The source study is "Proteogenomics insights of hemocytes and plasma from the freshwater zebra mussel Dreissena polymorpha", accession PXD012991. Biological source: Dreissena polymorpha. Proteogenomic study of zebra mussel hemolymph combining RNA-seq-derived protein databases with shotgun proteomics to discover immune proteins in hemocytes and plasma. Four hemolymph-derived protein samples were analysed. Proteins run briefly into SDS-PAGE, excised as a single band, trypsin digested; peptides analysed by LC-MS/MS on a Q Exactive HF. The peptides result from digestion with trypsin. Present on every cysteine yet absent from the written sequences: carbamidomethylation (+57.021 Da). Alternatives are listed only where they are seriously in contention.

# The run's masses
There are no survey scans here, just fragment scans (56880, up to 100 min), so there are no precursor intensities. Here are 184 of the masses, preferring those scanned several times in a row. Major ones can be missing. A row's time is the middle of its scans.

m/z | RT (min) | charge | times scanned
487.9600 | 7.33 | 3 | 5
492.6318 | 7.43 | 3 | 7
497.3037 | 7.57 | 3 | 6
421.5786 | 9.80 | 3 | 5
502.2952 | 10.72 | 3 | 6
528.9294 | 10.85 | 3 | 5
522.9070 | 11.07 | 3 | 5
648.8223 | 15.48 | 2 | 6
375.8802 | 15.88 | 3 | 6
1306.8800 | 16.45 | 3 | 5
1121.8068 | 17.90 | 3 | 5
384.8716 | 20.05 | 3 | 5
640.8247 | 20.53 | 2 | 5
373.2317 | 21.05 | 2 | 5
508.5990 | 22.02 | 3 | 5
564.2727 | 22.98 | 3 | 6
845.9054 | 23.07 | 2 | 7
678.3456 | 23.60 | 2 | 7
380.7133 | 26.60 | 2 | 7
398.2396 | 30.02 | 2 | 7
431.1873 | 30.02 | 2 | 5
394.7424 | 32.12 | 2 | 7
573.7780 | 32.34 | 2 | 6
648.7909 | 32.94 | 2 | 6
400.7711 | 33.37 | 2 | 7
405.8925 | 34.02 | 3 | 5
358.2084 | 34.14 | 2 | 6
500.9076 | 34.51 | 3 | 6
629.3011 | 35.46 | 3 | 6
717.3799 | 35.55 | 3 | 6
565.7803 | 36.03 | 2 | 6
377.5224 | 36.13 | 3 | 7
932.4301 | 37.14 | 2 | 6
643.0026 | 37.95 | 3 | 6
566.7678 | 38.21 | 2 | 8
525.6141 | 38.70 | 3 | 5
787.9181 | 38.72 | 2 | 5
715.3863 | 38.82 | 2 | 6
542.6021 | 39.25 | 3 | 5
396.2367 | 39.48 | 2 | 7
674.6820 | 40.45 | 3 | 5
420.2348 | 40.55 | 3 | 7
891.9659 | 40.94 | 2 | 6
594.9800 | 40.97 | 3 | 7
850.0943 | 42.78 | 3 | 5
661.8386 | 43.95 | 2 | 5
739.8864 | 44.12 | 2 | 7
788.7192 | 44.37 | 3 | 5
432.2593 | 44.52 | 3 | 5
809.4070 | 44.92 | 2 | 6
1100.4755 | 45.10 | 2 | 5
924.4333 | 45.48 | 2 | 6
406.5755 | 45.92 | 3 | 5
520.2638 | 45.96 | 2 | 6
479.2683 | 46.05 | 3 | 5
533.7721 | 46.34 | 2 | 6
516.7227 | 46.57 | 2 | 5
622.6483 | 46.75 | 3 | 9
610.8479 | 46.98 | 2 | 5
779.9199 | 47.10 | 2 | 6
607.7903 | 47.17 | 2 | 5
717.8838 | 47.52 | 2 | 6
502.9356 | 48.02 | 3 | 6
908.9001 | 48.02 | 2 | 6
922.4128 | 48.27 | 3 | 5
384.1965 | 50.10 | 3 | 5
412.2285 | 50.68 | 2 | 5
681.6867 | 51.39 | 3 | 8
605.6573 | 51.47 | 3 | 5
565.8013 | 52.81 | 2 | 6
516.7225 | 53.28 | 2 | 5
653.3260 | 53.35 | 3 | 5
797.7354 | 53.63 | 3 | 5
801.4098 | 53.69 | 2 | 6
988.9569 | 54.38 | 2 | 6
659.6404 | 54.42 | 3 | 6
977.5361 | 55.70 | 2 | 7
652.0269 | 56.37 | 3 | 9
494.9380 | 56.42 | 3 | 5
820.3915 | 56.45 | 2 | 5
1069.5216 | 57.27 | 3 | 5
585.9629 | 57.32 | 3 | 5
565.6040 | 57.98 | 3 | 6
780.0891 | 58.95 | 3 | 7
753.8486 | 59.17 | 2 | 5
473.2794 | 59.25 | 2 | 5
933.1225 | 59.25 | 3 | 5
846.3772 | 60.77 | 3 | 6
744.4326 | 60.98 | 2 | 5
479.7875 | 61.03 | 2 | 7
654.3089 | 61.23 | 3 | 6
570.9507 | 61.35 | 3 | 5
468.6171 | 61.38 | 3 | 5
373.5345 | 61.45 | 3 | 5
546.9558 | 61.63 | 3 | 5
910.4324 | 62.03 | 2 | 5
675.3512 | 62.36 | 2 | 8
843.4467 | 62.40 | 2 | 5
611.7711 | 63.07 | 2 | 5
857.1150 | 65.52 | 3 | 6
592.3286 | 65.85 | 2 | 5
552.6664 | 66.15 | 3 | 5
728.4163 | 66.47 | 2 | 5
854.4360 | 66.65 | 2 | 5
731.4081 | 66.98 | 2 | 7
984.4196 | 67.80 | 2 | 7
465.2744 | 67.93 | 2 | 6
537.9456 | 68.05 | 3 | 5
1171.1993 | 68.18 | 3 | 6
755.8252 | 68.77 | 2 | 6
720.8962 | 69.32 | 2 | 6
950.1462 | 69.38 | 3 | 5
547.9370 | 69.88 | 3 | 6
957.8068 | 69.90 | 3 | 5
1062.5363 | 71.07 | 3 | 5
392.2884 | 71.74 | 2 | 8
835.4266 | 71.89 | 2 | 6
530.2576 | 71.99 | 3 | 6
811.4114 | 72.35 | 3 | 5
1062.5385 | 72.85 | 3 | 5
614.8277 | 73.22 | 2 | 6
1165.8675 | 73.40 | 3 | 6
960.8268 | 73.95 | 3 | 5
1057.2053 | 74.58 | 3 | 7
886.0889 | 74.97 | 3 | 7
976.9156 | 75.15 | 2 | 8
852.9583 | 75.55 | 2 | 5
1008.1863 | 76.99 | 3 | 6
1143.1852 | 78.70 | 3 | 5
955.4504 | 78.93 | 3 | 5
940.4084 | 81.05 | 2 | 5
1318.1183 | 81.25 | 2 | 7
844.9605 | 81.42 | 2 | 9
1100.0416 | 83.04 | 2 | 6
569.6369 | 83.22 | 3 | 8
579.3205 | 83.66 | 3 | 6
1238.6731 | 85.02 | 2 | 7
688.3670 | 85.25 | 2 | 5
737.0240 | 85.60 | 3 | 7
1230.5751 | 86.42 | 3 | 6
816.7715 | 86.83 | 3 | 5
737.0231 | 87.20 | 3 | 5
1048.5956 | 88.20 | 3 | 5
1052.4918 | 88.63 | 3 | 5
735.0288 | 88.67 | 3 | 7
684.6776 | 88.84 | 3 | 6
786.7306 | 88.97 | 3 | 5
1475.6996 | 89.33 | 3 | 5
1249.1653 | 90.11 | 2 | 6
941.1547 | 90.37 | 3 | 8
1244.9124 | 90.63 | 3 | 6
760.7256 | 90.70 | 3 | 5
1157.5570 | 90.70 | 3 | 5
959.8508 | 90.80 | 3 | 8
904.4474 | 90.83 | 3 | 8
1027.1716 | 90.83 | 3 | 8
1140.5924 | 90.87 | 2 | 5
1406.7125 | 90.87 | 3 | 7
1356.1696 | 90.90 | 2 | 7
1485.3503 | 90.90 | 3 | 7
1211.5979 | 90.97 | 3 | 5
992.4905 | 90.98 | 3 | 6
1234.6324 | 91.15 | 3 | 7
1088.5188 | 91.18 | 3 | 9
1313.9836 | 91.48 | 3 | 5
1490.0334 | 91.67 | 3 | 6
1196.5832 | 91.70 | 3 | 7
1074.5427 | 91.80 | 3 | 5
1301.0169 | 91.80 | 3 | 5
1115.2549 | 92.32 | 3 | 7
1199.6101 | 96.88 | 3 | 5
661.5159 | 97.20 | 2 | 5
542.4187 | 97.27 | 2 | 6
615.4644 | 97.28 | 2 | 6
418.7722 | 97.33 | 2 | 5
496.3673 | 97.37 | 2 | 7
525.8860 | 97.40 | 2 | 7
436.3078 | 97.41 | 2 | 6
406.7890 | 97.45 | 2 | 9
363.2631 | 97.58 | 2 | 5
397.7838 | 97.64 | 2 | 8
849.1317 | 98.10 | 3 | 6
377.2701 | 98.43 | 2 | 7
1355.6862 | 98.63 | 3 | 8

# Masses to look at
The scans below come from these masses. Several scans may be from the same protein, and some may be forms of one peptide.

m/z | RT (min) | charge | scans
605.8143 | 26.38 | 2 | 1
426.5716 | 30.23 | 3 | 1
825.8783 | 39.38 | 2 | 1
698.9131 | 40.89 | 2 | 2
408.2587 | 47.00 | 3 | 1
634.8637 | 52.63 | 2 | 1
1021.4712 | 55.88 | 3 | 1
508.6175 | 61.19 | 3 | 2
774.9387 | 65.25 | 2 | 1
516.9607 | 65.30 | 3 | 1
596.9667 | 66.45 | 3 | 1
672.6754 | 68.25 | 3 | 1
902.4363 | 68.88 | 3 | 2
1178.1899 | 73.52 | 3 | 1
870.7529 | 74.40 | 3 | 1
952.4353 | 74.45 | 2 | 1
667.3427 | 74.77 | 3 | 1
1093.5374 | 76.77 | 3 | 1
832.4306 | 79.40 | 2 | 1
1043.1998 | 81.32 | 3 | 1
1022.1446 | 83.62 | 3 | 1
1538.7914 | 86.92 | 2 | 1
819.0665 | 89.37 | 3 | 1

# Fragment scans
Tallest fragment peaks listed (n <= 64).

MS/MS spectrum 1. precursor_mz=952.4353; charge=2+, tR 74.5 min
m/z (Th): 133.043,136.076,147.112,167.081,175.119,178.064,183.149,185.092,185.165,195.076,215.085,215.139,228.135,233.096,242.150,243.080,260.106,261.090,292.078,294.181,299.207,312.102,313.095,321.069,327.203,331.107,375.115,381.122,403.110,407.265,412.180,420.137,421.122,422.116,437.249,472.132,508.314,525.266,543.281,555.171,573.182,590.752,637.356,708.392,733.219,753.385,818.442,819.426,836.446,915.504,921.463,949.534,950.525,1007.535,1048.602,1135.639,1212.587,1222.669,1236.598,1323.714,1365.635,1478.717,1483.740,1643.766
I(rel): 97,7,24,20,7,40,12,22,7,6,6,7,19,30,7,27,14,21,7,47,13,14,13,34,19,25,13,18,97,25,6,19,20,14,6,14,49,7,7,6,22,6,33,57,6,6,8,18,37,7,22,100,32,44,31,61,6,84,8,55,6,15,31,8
Fragment matches: 147.112 is y(1); 294.181 is y(2); 407.265 is y(3); 508.314 is y(4); 637.356 is y(5); 708.392 is y(6); 836.446 is y(7); 949.534 is y(8); 1048.602 is y(9); 1135.639 is y(10); 1222.669 is y(11); 1323.714 is y(12); 1483.740 is y(13); 1643.766 is y(14); 261.090 is b(2); 421.122 is b(3); 818.442 is y(7)-H2O; 819.426 is y(7)-NH3; 243.080 is b(2)-H2O; 403.110 is b(3)-H2O; 233.096 is a(2); 215.139 is internal-TL; 242.150 is internal-LQ; 292.078 is internal-MC; 321.069 is internal-CC; 422.116 is internal-CCT; 133.043 is C(cam) immonium
Possible sequences:
- EMCCTSSVLQAETLFK [0.99]

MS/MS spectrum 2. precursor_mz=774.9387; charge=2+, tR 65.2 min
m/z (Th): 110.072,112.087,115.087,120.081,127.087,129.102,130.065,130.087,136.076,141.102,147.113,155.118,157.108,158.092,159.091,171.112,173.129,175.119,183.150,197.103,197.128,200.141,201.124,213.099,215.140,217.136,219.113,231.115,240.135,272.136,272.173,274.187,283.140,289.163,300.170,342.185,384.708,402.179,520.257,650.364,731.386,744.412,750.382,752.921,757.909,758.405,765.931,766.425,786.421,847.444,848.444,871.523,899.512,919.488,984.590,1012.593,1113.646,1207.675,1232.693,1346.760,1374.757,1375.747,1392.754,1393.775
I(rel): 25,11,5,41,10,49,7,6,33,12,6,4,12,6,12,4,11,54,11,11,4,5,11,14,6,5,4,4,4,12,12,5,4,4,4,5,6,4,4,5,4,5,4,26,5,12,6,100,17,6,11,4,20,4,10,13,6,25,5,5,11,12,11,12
Fragment matches: 175.119 is y(1); 289.163 is y(2); 650.364 is y(5); 1207.675 is y(10); 1392.754 is y(12); 342.185 is b(3); 786.421 is b(7); 899.512 is b(8); 1012.593 is b(9); 1113.646 is b(10); 1374.757 is b(12); 157.108 is y(1)-H2O; 158.092 is y(1)-NH3; 272.136 is y(2)-NH3; 520.257 is y(4)-NH3; 1375.747 is y(12)-NH3; 197.103 is b(2)-NH3; 384.708 is b(7)-H2O^2; 1346.760 is a(12); 765.931 is prec-H2O^2; 766.425 is prec-NH3^2; 173.129 is internal-TV-CO; 197.128 is internal-IT-H2O; 201.124 is internal-TV; 215.140 is internal-IT; 283.140 is internal-GQP; 112.087 is R-NH3 immonium; 120.081 is F immonium
Possible sequences:
- RGQPFTVIITFNR [0.99]

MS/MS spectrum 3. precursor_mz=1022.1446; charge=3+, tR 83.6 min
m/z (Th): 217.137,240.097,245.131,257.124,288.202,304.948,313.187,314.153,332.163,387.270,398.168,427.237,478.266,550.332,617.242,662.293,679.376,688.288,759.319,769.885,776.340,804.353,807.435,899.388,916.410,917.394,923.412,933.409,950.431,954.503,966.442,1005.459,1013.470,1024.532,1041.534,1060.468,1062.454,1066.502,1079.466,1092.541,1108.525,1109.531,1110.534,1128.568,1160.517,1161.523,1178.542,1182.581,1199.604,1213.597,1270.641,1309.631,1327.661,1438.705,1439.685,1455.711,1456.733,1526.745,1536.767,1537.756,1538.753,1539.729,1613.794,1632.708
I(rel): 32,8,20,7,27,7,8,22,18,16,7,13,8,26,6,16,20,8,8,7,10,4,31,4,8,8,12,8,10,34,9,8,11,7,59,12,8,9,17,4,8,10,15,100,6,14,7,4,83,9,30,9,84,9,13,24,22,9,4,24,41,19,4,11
Fragment matches: 288.202 is y(2); 387.270 is y(3); 550.332 is y(4); 679.376 is y(5); 807.435 is y(6); 954.503 is y(7); 1041.534 is y(8); 1128.568 is y(9); 1199.604 is y(10); 1270.641 is y(11); 1327.661 is y(12); 1455.711 is y(13); 1526.745 is y(14); 1613.794 is y(15); 245.131 is b(2); 332.163 is b(3); 950.431 is b(8); 1079.466 is b(9); 1178.542 is b(10); 1182.581 is y(10)-NH3; 1438.705 is y(13)-NH3; 314.153 is b(3)-H2O; 427.237 is b(4)-H2O; 804.353 is b(7)-NH3; 933.409 is b(8)-NH3; 1160.517 is b(10)-H2O; 1161.523 is b(10)-NH3; 217.137 is a(2); 257.124 is internal-AQG
Possible sequences:
- MISLFDNEEVGSESAQGAASSFQEYVLR [0.99]

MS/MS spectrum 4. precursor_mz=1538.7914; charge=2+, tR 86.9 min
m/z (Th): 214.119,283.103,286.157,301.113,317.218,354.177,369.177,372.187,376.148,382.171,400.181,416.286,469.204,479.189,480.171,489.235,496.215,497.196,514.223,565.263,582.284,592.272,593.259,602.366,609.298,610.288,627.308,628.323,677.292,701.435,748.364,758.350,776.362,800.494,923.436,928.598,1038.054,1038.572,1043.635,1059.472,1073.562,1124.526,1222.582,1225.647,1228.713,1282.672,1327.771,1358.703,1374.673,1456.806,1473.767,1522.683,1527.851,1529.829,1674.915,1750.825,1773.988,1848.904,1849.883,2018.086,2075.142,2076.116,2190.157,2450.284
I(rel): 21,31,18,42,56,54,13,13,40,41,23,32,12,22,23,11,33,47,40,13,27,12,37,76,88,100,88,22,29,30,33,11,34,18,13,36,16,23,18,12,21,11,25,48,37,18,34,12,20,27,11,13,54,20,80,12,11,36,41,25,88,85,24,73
Fragment matches: 317.218 is y(3); 416.286 is y(4); 602.366 is y(5); 701.435 is y(6); 800.494 is y(7); 928.598 is y(8); 1043.635 is y(9); 1228.713 is y(11); 1327.771 is y(12); 1456.806 is y(13); 1527.851 is y(14); 1674.915 is y(15); 1773.988 is y(16); 2018.086 is y(18); 2075.142 is y(19); 1038.054 is y(19)^2; 2190.157 is y(20); 2450.284 is y(22); 1225.647 is y(22)^2; 301.113 is b(3); 400.181 is b(4); 514.223 is b(5); 627.308 is b(6); 1059.472 is b(10); 1848.904 is b(17); 283.103 is b(3)-H2O; 382.171 is b(4)-H2O; 496.215 is b(5)-H2O; 497.196 is b(5)-NH3; 609.298 is b(6)-H2O; 610.288 is b(6)-NH3; 372.187 is a(4); 214.119 is internal-NV; 286.157 is internal-VW; 376.148 is internal-PYD; 489.235 is internal-LPYD; 677.292 is internal-PYDGPF
Possible sequences:
- EGNVNLPYDGPFVFAEVNADKVVWVLGK [0.99]

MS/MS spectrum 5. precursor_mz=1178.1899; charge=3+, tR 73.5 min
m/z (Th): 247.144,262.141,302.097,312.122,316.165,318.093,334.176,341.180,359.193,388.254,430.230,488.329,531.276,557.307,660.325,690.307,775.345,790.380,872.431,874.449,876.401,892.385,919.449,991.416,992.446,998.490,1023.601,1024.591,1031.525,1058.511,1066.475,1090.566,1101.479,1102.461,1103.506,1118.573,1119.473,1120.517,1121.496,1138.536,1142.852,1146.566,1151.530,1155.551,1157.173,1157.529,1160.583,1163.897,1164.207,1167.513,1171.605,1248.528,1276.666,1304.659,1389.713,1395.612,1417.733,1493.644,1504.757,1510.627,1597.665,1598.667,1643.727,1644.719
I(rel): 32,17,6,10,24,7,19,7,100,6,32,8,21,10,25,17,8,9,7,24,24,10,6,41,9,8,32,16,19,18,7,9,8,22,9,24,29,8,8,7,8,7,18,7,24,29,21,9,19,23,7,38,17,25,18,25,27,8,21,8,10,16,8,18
Fragment matches: 262.141 is y(2); 359.193 is y(3); 430.230 is y(4); 531.276 is y(5); 660.325 is y(6); 775.345 is y(7); 876.401 is y(8); 991.416 is y(9); 1119.473 is y(10); 1248.528 is y(11); 1395.612 is y(12); 1510.627 is y(13); 1597.665 is y(14); 1493.644 is y(27)^2; 1643.727 is y(30)^2; 247.144 is b(2); 334.176 is b(3); 874.449 is b(8); 1118.573 is b(10); 1304.659 is b(11); 1417.733 is b(12); 1504.757 is b(13); 341.180 is y(3)-H2O; 1101.479 is y(10)-H2O; 1102.461 is y(10)-NH3; 316.165 is b(3)-H2O; 1276.666 is a(11); 318.093 is internal-SDD; 1598.667 is y(14) 13C
Possible sequences:
- FVSVNGNRPFWLSGGSDDSDFEQDTDETAPDK [0.99]

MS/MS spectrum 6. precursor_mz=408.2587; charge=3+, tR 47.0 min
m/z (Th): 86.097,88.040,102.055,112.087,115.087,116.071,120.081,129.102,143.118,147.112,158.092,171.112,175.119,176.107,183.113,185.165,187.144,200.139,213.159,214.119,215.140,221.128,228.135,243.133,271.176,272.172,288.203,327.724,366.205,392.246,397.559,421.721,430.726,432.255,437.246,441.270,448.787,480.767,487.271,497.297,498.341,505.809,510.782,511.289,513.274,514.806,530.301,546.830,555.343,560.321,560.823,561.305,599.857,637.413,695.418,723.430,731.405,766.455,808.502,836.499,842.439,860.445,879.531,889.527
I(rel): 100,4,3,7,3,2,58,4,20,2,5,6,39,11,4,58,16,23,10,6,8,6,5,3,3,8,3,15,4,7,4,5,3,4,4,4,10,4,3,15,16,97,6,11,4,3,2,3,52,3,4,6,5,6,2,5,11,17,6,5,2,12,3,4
Fragment matches: 175.119 is y(1); 288.203 is y(2); 498.341 is y(4); 327.724 is y(5)^2; 392.246 is y(6)^2; 448.787 is y(7)^2; 505.809 is y(8)^2; 555.343 is y(9)^2; 213.159 is b(2); 158.092 is y(1)-NH3; 271.176 is y(2)-NH3; 637.413 is y(5)-NH3; 766.455 is y(6)-NH3; 497.297 is y(8)-NH3^2; 546.830 is y(9)-NH3^2; 185.165 is a(2); 200.139 is internal-NI-CO; 214.119 is internal-VN; 215.140 is internal-IE-CO; 228.135 is internal-NI; 243.133 is internal-IE; 513.274 is internal-NIER; 86.097 is L/I immonium; 102.055 is E immonium; 112.087 is R-NH3 immonium
Possible sequences:
- LVNIERPILR [0.99]

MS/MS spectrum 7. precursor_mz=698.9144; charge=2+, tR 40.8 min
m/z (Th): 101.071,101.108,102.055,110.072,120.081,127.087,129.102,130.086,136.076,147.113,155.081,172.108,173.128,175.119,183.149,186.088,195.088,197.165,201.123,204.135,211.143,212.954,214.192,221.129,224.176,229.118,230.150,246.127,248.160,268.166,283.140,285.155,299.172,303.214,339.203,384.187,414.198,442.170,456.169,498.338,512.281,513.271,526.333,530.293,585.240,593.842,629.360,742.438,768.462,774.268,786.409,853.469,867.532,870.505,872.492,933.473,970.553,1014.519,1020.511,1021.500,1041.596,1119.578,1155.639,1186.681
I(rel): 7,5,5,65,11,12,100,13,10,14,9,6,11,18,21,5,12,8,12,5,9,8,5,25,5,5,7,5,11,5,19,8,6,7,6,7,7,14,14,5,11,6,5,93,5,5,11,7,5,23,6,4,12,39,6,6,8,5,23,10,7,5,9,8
Fragment matches: 147.113 is y(1); 248.160 is y(2); 530.293 is y(5); 629.360 is y(6); 742.438 is y(7); 970.553 is y(9); 1041.596 is y(10); 1155.639 is y(11); 526.333 is b(5); 768.462 is b(7); 867.532 is b(8); 129.102 is y(1)-H2O; 130.086 is y(1)-NH3; 230.150 is y(2)-H2O; 512.281 is y(5)-H2O; 513.271 is y(5)-NH3; 853.469 is y(8)-H2O; 224.176 is b(2)-H2O; 339.203 is b(3)-NH3; 101.108 is a(1); 214.192 is a(2); 498.338 is a(5); 283.140 is internal-PGQ; 285.155 is internal-NAV; 299.172 is internal-INA; 384.187 is internal-PGQT; 414.198 is internal-NAVE; 101.071 is Q immonium; 102.055 is E immonium
Possible sequences:
- KINAVELVPGQTK [0.99]

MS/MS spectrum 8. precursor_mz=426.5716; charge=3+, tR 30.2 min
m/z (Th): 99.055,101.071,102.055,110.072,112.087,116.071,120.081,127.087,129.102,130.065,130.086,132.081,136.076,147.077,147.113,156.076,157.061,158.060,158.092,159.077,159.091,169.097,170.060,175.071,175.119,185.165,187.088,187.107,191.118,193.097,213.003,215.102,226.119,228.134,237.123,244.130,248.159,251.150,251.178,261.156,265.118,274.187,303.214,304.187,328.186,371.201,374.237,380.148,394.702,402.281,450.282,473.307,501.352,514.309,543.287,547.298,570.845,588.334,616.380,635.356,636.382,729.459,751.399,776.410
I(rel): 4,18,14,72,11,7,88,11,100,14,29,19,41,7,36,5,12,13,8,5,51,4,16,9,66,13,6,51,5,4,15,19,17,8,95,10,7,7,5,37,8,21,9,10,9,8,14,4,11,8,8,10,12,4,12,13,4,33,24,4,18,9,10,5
Fragment matches: 175.119 is y(1); 303.214 is y(2); 402.281 is y(3); 501.352 is y(4); 251.178 is y(4)^2; 616.380 is y(5); 729.459 is y(6); 158.092 is y(1)-NH3; 543.287 is b(9)-H2O^2; 112.087 is R-NH3 immonium; 159.091 is W immonium
Possible sequences:
- WSM[Oxidation]KIDVVKR [0.99]

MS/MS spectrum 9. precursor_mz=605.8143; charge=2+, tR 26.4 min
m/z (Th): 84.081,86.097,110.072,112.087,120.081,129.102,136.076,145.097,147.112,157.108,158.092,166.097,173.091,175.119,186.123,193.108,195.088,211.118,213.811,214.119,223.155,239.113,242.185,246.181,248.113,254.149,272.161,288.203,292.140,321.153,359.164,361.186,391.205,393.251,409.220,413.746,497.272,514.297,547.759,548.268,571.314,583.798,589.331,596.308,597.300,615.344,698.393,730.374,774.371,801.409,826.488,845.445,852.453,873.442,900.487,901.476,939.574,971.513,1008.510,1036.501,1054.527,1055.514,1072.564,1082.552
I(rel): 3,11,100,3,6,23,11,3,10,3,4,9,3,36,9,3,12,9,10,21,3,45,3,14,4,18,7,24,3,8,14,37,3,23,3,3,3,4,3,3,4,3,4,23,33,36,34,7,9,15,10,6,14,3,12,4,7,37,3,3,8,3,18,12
Fragment matches: 175.119 is y(1); 288.203 is y(2); 514.297 is y(4); 615.344 is y(5); 730.374 is y(6); 801.409 is y(7); 971.513 is y(9); 1072.564 is y(10); 239.113 is b(2); 409.220 is b(4); 157.108 is y(1)-H2O; 158.092 is y(1)-NH3; 497.272 is y(4)-NH3; 292.140 is b(3)-H2O; 391.205 is b(4)-H2O; 211.118 is a(2); 596.308 is prec-H2O^2; 145.097 is internal-TA-CO; 173.091 is internal-TA; 254.149 is internal-TAV-H2O; 272.161 is internal-TAV; 86.097 is L/I immonium; 110.072 is H immonium; 112.087 is R-NH3 immonium
Possible sequences:
- HTAVADTPEIR selected as M+1 [0.90]
Likely co-fragmented peptide: RSDTSINVYR (2+), giving 359.164 is b(3); 774.371 is b(7); 852.453 is y(7); 873.442 is b(8); 1036.501 is b(9)

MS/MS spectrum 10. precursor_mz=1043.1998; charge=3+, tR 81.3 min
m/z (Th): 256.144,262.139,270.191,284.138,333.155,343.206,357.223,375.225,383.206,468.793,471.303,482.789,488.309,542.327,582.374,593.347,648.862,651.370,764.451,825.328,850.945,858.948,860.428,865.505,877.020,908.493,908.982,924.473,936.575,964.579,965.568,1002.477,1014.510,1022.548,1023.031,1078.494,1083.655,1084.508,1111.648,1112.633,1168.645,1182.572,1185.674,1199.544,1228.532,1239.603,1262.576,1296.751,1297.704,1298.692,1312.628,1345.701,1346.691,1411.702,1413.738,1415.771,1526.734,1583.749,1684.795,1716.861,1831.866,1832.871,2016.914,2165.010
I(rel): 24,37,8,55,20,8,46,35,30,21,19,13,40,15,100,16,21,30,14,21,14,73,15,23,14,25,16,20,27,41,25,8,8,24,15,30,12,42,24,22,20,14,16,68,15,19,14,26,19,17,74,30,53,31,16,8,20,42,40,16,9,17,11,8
Fragment matches: 262.139 is y(2); 375.225 is y(3); 488.309 is y(4); 651.370 is y(5); 764.451 is y(6); 924.473 is y(7); 1084.508 is y(8); 1199.544 is y(9); 1312.628 is y(10); 1411.702 is y(11); 1526.734 is y(12); 1583.749 is y(13); 1684.795 is y(14); 1831.866 is y(15); 2016.914 is y(17); 270.191 is b(2); 357.223 is b(3); 582.374 is b(5); 865.505 is b(7); 964.579 is b(8); 482.789 is b(8)^2; 1111.648 is b(9); 1168.645 is b(10); 648.862 is b(11)^2; 1716.861 is b(15); 858.948 is b(15)^2; 908.493 is b(16)^2; 1022.548 is b(18)^2; 1182.572 is b(20)^2; 936.575 is a(8); 256.144 is internal-PW-CO; 284.138 is internal-PW; 333.155 is internal-FGQ; 383.206 is internal-PWV; 1832.871 is y(15) 13C
Possible sequences:
- RISPKPWVFGQFTGDVLDCCLYLLDK [0.99]

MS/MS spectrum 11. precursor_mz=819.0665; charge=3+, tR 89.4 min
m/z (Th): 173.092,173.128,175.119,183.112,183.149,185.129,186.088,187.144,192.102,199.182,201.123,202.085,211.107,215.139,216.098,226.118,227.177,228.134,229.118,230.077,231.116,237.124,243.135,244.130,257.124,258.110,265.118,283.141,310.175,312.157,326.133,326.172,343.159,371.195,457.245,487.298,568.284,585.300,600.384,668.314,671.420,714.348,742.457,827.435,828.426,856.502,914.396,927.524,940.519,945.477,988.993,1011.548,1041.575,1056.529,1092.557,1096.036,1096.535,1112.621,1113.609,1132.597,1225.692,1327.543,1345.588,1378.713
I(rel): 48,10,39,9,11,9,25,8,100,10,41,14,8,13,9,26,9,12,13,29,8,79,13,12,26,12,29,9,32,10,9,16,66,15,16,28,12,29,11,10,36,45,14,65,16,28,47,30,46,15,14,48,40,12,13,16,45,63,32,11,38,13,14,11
Fragment matches: 310.175 is y(2); 457.245 is y(3); 585.300 is y(4); 714.348 is y(5); 827.435 is y(6); 940.519 is y(7); 1011.548 is y(8); 1096.036 is y(20)^2; 265.118 is b(2); 914.396 is b(9); 1345.588 is b(13); 568.284 is y(4)-NH3; 1327.543 is b(13)-H2O; 237.124 is a(2); 216.098 is internal-TGG; 226.118 is internal-GSV-H2O; 244.130 is internal-GSV; 343.159 is internal-GTSP; 371.195 is internal-LEQ
Possible sequences:
- YTGGTSPLDWTGSVAILEQFYK + a sodium ion in place of a proton (+21.982 Da) (site open) [0.40]

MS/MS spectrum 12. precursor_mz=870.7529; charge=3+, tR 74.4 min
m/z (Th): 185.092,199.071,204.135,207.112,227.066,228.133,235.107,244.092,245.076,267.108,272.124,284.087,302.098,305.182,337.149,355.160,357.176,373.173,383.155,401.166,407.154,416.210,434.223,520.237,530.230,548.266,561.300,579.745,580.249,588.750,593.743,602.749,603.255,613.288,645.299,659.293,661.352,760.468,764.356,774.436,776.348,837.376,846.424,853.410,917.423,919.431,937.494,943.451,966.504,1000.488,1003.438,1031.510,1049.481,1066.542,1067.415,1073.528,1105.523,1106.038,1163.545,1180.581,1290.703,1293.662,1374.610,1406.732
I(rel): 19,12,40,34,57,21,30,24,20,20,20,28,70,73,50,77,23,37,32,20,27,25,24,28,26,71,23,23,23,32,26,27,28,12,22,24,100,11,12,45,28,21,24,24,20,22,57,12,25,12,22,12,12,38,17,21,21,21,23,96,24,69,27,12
Fragment matches: 204.135 is y(2); 305.182 is y(3); 434.223 is y(4); 548.266 is y(5); 661.352 is y(6); 774.436 is y(7); 937.494 is y(8); 1066.542 is y(9); 1180.581 is y(10); 1293.662 is y(11); 1406.732 is y(12); 245.076 is b(2); 302.098 is b(3); 401.166 is b(4); 602.749 is b(10)^2; 659.293 is b(11)^2; 837.376 is b(14)^2; 416.210 is y(4)-H2O; 1163.545 is y(10)-NH3; 227.066 is b(2)-H2O; 284.087 is b(3)-H2O; 383.155 is b(4)-H2O; 530.230 is b(5)-H2O; 1003.438 is b(9)-CH4SO; 593.743 is b(10)-H2O^2; 373.173 is a(4); 228.133 is internal-LN; 244.092 is internal-NE; 267.108 is internal-EH; 272.124 is internal-DGV; 357.176 is internal-LNE; 407.154 is internal-NEY; 520.237 is internal-LNEY; 603.255 is b(10)^2 13C
Possible sequences:
- EDGVFM[Oxidation]KDEHLLNEYILNETGK [0.99]

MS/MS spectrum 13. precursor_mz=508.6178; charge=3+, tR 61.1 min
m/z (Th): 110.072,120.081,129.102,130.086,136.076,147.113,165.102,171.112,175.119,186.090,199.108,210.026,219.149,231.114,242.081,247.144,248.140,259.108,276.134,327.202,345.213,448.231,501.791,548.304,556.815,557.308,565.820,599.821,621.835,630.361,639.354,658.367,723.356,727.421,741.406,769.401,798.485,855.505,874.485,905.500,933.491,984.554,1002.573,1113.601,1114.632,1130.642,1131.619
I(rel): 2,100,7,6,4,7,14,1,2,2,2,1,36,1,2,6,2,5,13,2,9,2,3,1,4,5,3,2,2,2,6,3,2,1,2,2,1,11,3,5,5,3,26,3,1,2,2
Fragment matches: 147.113 is y(1); 345.213 is y(3); 798.485 is y(7); 855.505 is y(8); 1002.573 is y(9); 501.791 is y(9)^2; 1130.642 is y(10); 565.820 is y(10)^2; 639.354 is y(11)^2; 247.144 is b(2); 129.102 is y(1)-H2O; 130.086 is y(1)-NH3; 327.202 is y(3)-H2O; 984.554 is y(9)-H2O; 1113.601 is y(10)-NH3; 556.815 is y(10)-H2O^2; 557.308 is y(10)-NH3^2; 219.149 is a(2); 171.112 is internal-PT-CO; 199.108 is internal-PT; 248.140 is internal-FQ-CO; 276.134 is internal-FQ; 448.231 is internal-FGSR; 120.081 is F immonium
Possible sequences:
- FVFQFGSRPLPTK [0.99]

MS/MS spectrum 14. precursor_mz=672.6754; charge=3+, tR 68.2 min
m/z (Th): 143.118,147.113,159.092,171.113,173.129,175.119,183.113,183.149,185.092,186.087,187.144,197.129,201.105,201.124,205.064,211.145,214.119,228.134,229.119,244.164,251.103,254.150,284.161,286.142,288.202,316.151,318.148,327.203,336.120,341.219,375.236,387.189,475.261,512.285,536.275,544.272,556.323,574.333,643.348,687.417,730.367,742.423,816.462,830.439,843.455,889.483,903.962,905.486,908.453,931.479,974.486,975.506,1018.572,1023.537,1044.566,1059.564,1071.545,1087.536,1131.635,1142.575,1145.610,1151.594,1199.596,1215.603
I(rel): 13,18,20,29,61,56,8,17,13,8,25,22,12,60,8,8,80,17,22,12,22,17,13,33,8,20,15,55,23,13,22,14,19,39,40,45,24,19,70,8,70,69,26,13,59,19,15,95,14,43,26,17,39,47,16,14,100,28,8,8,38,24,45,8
Fragment matches: 175.119 is y(1); 288.202 is y(2); 375.236 is y(3); 512.285 is y(4); 730.367 is y(6); 843.455 is y(7); 974.486 is y(8); 1071.545 is y(9); 536.275 is y(9)^2; 1142.575 is y(10); 1199.596 is y(11); 171.113 is b(2); 318.148 is b(3); 254.150 is b(3)-CH4SO; 143.118 is a(2); 286.142 is internal-DIG; 316.151 is internal-TVD; 387.189 is internal-ATVD
Possible sequences:
- LGM[Oxidation]ATVDIGAPMLSMHSIR [0.99]

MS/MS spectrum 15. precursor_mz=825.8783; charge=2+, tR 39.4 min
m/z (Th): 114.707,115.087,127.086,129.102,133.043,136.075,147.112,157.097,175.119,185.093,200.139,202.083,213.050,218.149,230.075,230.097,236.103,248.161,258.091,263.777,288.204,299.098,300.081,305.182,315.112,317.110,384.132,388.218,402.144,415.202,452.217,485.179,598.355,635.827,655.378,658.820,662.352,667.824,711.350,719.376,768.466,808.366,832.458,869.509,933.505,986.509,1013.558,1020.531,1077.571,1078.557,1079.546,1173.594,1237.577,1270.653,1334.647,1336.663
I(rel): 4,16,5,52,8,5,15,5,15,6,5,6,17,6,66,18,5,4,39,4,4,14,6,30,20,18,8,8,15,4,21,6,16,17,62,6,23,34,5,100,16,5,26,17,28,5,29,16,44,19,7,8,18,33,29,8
Fragment matches: 147.112 is y(1); 218.149 is y(2); 305.182 is y(3); 452.217 is y(4); 662.352 is y(6); 719.376 is y(7); 832.458 is y(8); 933.505 is y(9); 1020.531 is y(10); 1077.571 is y(11); 1237.577 is y(12); 1334.647 is y(13); 667.824 is y(13)^2; 711.350 is y(14)^2; 230.075 is b(2); 317.110 is b(3); 129.102 is y(1)-H2O; 200.139 is y(2)-H2O; 388.218 is y(4)-CH4SO; 598.355 is y(6)-CH4SO; 655.378 is y(7)-CH4SO; 869.509 is y(9)-CH4SO; 1013.558 is y(11)-CH4SO; 1173.594 is y(12)-CH4SO; 635.827 is y(13)-CH4SO^2; 658.820 is y(13)-H2O^2; 213.050 is b(2)-NH3; 299.098 is b(3)-H2O; 300.081 is b(3)-NH3; 202.083 is a(2); 157.097 is internal-SP-CO; 185.093 is internal-SP; 230.097 is internal-PC-CO; 258.091 is internal-PC; 315.112 is internal-PCG; 402.144 is internal-SPCG; 415.202 is internal-GPIM[Oxidation]; 133.043 is C(cam) immonium
Possible sequences:
- NDSPCGSTIGPIM[Oxidation]SAK [0.99]

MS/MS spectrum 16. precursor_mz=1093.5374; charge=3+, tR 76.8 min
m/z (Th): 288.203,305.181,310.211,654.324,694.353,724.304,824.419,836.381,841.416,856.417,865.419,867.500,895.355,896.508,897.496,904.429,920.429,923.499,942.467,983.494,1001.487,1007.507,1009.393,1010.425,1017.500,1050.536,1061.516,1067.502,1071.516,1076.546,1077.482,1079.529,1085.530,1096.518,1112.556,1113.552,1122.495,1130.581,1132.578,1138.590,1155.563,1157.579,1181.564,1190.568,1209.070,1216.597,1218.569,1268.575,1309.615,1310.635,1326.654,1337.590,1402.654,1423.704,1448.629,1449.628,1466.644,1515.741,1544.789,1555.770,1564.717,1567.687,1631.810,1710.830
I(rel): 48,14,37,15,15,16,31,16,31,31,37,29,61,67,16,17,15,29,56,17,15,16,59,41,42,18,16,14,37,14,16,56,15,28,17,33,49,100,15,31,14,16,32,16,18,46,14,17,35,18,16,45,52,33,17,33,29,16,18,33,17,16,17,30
Fragment matches: 305.181 is y(3); 724.304 is y(7); 895.355 is y(10); 1009.393 is y(11); 1122.495 is y(12); 1337.590 is y(14); 1466.644 is y(15); 904.429 is b(8); 1017.500 is b(9); 1130.581 is b(10); 1448.629 is y(15)-H2O; 1112.556 is b(10)-H2O; 1113.552 is b(10)-NH3; 897.496 is b(17)-H2O^2; 310.211 is internal-IPV; 1449.628 is y(15)-H2O 13C
Possible sequences:
- FSPNKESNLIPVLATTVQ[Deamidated]SQLNGGGGSCDASK selected as M+1 [0.55]
- FSPNKESNLIPVLATTVQSQLNGGGGSCDASK selected as M+2 [0.30]

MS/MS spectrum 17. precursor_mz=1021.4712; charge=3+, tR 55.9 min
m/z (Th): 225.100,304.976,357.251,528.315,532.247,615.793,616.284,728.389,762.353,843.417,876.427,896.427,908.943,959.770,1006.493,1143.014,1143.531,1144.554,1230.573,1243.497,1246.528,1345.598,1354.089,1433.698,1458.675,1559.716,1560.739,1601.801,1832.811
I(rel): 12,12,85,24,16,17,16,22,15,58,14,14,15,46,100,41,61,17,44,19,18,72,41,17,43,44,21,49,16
Fragment matches: 357.251 is y(3); 528.315 is y(5); 728.389 is y(7); 843.417 is y(8); 1006.493 is y(9); 1143.531 is y(10); 1230.573 is y(11); 615.793 is y(11)^2; 1345.598 is y(12); 1458.675 is y(13); 1559.716 is y(14); 908.943 is y(17)^2; 1143.014 is y(21)^2; 1246.528 is b(12); 1832.811 is b(18); 532.247 is b(5)-NH3; 225.100 is internal-SH
Possible sequences:
- SVTNFASAHDTDGSITIDSHYDAEGNPLK [0.90]

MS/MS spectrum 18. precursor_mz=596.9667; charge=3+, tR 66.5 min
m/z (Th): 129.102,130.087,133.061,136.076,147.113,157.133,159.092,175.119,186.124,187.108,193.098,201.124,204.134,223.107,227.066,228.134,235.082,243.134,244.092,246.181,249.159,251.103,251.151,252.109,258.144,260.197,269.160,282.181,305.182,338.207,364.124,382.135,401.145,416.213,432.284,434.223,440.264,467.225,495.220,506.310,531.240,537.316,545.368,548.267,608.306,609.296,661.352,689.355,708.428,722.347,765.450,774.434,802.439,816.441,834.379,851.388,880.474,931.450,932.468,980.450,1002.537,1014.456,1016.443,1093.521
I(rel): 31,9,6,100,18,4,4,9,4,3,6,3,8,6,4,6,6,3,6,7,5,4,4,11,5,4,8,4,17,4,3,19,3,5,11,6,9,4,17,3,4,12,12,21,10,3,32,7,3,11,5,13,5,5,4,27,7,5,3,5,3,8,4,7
Fragment matches: 147.113 is y(1); 204.134 is y(2); 305.182 is y(3); 434.223 is y(4); 548.267 is y(5); 661.352 is y(6); 774.434 is y(7); 382.135 is b(3); 495.220 is b(4); 608.306 is b(5); 722.347 is b(6); 851.388 is b(7); 1014.456 is b(8); 129.102 is y(1)-H2O; 130.087 is y(1)-NH3; 186.124 is y(2)-H2O; 187.108 is y(2)-NH3; 416.213 is y(4)-H2O; 531.240 is y(5)-NH3; 227.066 is b(2)-H2O; 364.124 is b(3)-H2O; 467.225 is a(4); 228.134 is internal-LN; 244.092 is internal-NE; 251.151 is internal-HL; 136.076 is Y immonium
Possible sequences:
- DEHLLNEYILNETGK selected as M+1 [0.99]

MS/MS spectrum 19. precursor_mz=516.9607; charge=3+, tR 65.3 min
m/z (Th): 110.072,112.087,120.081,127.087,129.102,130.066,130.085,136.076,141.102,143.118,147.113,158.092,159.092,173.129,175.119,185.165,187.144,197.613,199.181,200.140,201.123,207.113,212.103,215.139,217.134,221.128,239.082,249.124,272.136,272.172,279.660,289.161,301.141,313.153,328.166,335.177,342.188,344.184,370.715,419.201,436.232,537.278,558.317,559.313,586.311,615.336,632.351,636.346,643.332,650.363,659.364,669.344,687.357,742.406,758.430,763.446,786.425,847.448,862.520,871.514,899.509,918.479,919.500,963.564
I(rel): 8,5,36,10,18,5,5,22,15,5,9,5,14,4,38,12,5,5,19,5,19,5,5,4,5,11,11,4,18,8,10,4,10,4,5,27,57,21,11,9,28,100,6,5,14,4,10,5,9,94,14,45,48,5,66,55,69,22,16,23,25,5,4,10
The same neutral mass as scan 2, in a different charge state and at about the same time. The peaks in common include scan 2's b(3), b(7), b(8), y(1), y(2) and y(5).
Fragment matches: 175.119 is y(1); 289.161 is y(2); 436.232 is y(3); 537.278 is y(4); 650.363 is y(5); 763.446 is y(6); 862.520 is y(7); 963.564 is y(8); 342.188 is b(3); 586.311 is b(5); 687.357 is b(6); 344.184 is b(6)^2; 786.425 is b(7); 899.509 is b(8); 158.092 is y(1)-NH3; 272.136 is y(2)-NH3; 419.201 is y(3)-NH3; 632.351 is y(5)-H2O; 659.364 is y(11)-H2O^2; 669.344 is b(6)-H2O; 335.177 is b(6)-H2O^2; 558.317 is a(5); 758.430 is a(7); 871.514 is a(8); 173.129 is internal-TV-CO; 187.144 is internal-IT-CO; 201.123 is internal-TV; 215.139 is internal-IT; 221.128 is internal-FT-CO; 249.124 is internal-FT; 112.087 is R-NH3 immonium; 120.081 is F immonium
Possible sequences:
- RGQPFTVIITFNR [0.99]

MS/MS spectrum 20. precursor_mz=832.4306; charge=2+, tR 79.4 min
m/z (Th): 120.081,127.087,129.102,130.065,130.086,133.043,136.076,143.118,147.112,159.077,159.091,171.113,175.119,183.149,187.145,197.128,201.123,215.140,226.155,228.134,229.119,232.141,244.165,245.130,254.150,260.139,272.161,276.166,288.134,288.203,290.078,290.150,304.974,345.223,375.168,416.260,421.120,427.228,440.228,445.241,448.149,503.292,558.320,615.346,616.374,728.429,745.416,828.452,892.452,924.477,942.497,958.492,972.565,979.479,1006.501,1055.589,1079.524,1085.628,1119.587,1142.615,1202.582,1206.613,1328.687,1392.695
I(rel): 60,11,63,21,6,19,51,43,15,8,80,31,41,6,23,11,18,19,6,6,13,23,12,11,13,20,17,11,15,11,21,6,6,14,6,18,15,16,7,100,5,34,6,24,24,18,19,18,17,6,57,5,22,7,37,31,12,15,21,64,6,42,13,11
Fragment matches: 175.119 is y(1); 232.141 is y(2); 345.223 is y(3); 416.260 is y(4); 503.292 is y(5); 616.374 is y(6); 745.416 is y(7); 892.452 is y(8); 1006.501 is y(9); 1119.587 is y(10); 1206.613 is y(11); 1392.695 is y(12); 171.113 is b(2); 272.161 is b(3); 828.452 is y(8)-CH4SO; 942.497 is y(9)-CH4SO; 1055.589 is y(10)-CH4SO; 1142.615 is y(11)-CH4SO; 1328.687 is y(12)-CH4SO; 254.150 is b(3)-H2O; 440.228 is b(4)-H2O; 143.118 is a(2); 244.165 is a(3); 375.168 is internal-TWS; 159.091 is W immonium
Possible sequences:
- GLTWSLNM[Oxidation]ELSALGR [0.50]
- GLTWSINM[Oxidation]ELSALGR [0.50]

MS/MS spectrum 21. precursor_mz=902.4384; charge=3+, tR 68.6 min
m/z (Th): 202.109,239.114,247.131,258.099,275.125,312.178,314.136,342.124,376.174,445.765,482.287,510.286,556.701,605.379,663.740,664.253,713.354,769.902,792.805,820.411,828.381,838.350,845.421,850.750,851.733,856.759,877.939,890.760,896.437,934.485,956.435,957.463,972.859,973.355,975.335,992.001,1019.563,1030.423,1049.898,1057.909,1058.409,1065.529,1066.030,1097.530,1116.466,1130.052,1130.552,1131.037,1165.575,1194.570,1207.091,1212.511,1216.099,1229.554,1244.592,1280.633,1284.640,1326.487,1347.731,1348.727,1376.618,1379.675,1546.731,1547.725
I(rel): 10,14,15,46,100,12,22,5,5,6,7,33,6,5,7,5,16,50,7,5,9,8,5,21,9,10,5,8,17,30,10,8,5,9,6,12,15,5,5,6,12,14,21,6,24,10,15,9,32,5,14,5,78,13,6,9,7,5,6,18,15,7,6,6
Fragment matches: 605.379 is y(5); 445.765 is y(7)^2; 1019.563 is y(8); 510.286 is y(8)^2; 769.902 is y(13)^2; 877.939 is y(15)^2; 934.485 is y(16)^2; 992.001 is y(17)^2; 1065.529 is y(18)^2; 1130.052 is y(19)^2; 1165.575 is y(20)^2; 1216.099 is y(21)^2; 1284.640 is y(22)^2; 275.125 is b(2); 376.174 is b(3); 838.350 is b(7); 1280.633 is y(10)-NH3; 1207.091 is y(21)-H2O^2; 247.131 is a(2); 896.437 is prec-H2O^3; 239.114 is internal-HT; 1066.030 is y(18)^2 13C; 1130.552 is y(19)^2 13C
Possible sequences:
- HHTAEFDITDAAVYDEREFLVAR [0.99]

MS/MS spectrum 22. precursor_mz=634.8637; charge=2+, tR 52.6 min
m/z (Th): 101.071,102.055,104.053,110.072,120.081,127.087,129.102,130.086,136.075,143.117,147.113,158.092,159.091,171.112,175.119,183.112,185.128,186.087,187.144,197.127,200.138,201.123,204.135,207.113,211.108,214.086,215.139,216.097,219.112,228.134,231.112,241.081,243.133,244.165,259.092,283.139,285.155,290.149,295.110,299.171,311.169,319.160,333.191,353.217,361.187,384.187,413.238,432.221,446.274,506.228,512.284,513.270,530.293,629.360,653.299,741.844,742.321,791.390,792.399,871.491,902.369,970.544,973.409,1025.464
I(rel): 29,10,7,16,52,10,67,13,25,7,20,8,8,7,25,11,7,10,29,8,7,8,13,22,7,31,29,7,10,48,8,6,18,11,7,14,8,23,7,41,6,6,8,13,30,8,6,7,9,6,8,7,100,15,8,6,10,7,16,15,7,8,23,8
Compared with scan 7, this peptide measures about 128.10 Da lighter. Shared peaks include that scan's y(1), y(5) and y(6).
Fragment matches: 147.113 is y(1); 530.293 is y(5); 629.360 is y(6); 871.491 is y(8); 228.134 is b(2); 299.171 is b(3); 129.102 is y(1)-H2O; 130.086 is y(1)-NH3; 512.284 is y(5)-H2O; 513.270 is y(5)-NH3; 211.108 is b(2)-NH3; 200.138 is a(2); 283.139 is internal-PGQ; 285.155 is internal-NAV; 384.187 is internal-PGQT; 413.238 is internal-AVEL; 101.071 is Q immonium; 102.055 is E immonium
Possible sequences:
- INAVELVPGQTK [0.99]

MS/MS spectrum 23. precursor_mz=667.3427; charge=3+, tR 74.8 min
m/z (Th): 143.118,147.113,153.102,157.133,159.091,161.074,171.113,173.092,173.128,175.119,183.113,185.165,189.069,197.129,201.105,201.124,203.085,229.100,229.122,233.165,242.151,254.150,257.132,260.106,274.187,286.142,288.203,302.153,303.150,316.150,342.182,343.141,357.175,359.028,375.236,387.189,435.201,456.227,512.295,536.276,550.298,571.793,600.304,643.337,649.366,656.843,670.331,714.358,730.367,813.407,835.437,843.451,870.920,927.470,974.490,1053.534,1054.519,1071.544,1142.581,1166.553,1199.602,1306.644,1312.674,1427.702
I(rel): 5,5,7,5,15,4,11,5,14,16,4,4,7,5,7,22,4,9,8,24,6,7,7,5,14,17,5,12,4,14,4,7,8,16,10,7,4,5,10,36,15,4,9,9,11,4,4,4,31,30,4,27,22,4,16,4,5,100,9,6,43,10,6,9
Compared with scan 14, the neutral mass is about 16.00 Da lighter. The peaks in common include scan 14's y(4), y(6), y(7), y(8), y(9), y(9)^2, y(10) and y(11). Shifted by that mass: scan 14's b(3) to 302.153.
Fragment matches: 175.119 is y(1); 288.203 is y(2); 375.236 is y(3); 512.295 is y(4); 643.337 is y(5); 730.367 is y(6); 843.451 is y(7); 974.490 is y(8); 1071.544 is y(9); 536.276 is y(9)^2; 1142.581 is y(10); 571.793 is y(10)^2; 1199.602 is y(11); 600.304 is y(11)^2; 656.843 is y(12)^2; 1427.702 is y(13); 714.358 is y(13)^2; 171.113 is b(2); 302.153 is b(3); 357.175 is y(6)-NH3^2; 1053.534 is y(9)-H2O; 1054.519 is y(9)-NH3; 153.102 is b(2)-H2O; 456.227 is b(5)-H2O; 143.118 is a(2); 161.074 is internal-GM-CO; 173.092 is internal-AT; 173.128 is internal-TV-CO; 183.113 is internal-TV-H2O; 189.069 is internal-GM; 201.105 is internal-PM-CO; 201.124 is internal-TV; 203.085 is internal-MA; 229.100 is internal-PM; 242.151 is internal-IGA; 260.106 is internal-GMA; 286.142 is internal-DIG; 316.150 is internal-TVD; 342.182 is internal-PML; 387.189 is internal-ATVD
Possible sequences:
- LGMATVDIGAPMLSMHSIR [0.99]

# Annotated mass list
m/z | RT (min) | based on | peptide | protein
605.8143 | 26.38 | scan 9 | HTAVADTPEIR selected as M+1 | Uncharacterized protein (A0A9D3YKZ8)
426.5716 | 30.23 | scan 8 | WSM[Oxidation]KIDVVKR | Transglutaminase-like domain-containing protein (A0A9D4DXB5)
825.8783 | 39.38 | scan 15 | NDSPCGSTIGPIM[Oxidation]SAK | Aspartyl aminopeptidase (A0A9D3YJQ0)
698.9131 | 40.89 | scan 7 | KINAVELVPGQTK | a variant or close relative of Transglutaminase-like domain-containing protein (A0A9D4DXB5)
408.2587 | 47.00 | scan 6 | LVNIERPILR | Aspartyl aminopeptidase (A0A9D3YJQ0)
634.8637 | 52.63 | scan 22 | INAVELVPGQTK | a variant or close relative of Transglutaminase-like domain-containing protein (A0A9D4DXB5)
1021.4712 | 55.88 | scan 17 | SVTNFASAHDTDGSITIDSHYDAEGNPLK | Transglutaminase-like domain-containing protein (A0A9D4DXB5)
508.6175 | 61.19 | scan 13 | FVFQFGSRPLPTK | Transglutaminase-like domain-containing protein (A0A9D4DXB5)
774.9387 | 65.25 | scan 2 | RGQPFTVIITFNR | Transglutaminase-like domain-containing protein (A0A9D4DXB5)
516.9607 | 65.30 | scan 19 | RGQPFTVIITFNR | Transglutaminase-like domain-containing protein (A0A9D4DXB5)
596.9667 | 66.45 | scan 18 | DEHLLNEYILNETGK selected as M+1 | Transglutaminase-like domain-containing protein (A0A9D4DXB5)
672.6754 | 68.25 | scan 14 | LGM[Oxidation]ATVDIGAPMLSMHSIR | Aspartyl aminopeptidase (A0A9D3YJQ0)
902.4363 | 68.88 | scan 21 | HHTAEFDITDAAVYDEREFLVAR | Transglutaminase-like domain-containing protein (A0A9D4DXB5)
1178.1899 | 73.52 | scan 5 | FVSVNGNRPFWLSGGSDDSDFEQDTDETAPDK | Transglutaminase-like domain-containing protein (A0A9D4DXB5)
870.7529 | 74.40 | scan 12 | EDGVFM[Oxidation]KDEHLLNEYILNETGK | Transglutaminase-like domain-containing protein (A0A9D4DXB5)
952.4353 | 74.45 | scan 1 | EMCCTSSVLQAETLFK | Aspartyl aminopeptidase (A0A9D3YJQ0)
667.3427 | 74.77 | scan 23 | LGMATVDIGAPMLSMHSIR | Aspartyl aminopeptidase (A0A9D3YJQ0)
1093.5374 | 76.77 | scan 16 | FSPNKESNLIPVLATTVQ[Deamidated]SQLNGGGGSCDASK selected as M+1 (uncertain) | Aspartyl aminopeptidase (A0A9D3YJQ0)
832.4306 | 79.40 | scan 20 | GLTWSLNM[Oxidation]ELSALGR (I or L uncertain) | Transglutaminase-like domain-containing protein (A0A9D4DXB5)
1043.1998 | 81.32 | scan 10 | RISPKPWVFGQFTGDVLDCCLYLLDK | Transglutaminase-like domain-containing protein (A0A9D4DXB5)
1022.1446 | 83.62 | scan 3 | MISLFDNEEVGSESAQGAASSFQEYVLR | Aspartyl aminopeptidase (A0A9D3YJQ0)
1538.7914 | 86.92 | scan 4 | EGNVNLPYDGPFVFAEVNADKVVWVLGK | Transglutaminase-like domain-containing protein (A0A9D4DXB5)
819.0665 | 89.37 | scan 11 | YTGGTSPLDWTGSVAILEQFYK with a sodium ion in place of a proton (+21.982 Da) (unlocalised) (only a guess) | Transglutaminase-like domain-containing protein (A0A9D4DXB5), if the peptide is right

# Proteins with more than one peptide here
- Scans 1, 3, 6, 14, 15, 16 and 23: 6 peptides of Aspartyl aminopeptidase (DPMN_074403, A0A9D3YJQ0). These scans cover residues 145-154, 170-201, 291-318 and 405-455 of its 470 residues.
- Scans 2, 4, 5, 7, 8, 10, 12, 13, 17, 18, 19, 20, 21 and 22: 13 peptides of Transglutaminase-like domain-containing protein (DPMN_169876, A0A9D4DXB5) or of its close relatives. Scan 11 may belong here too.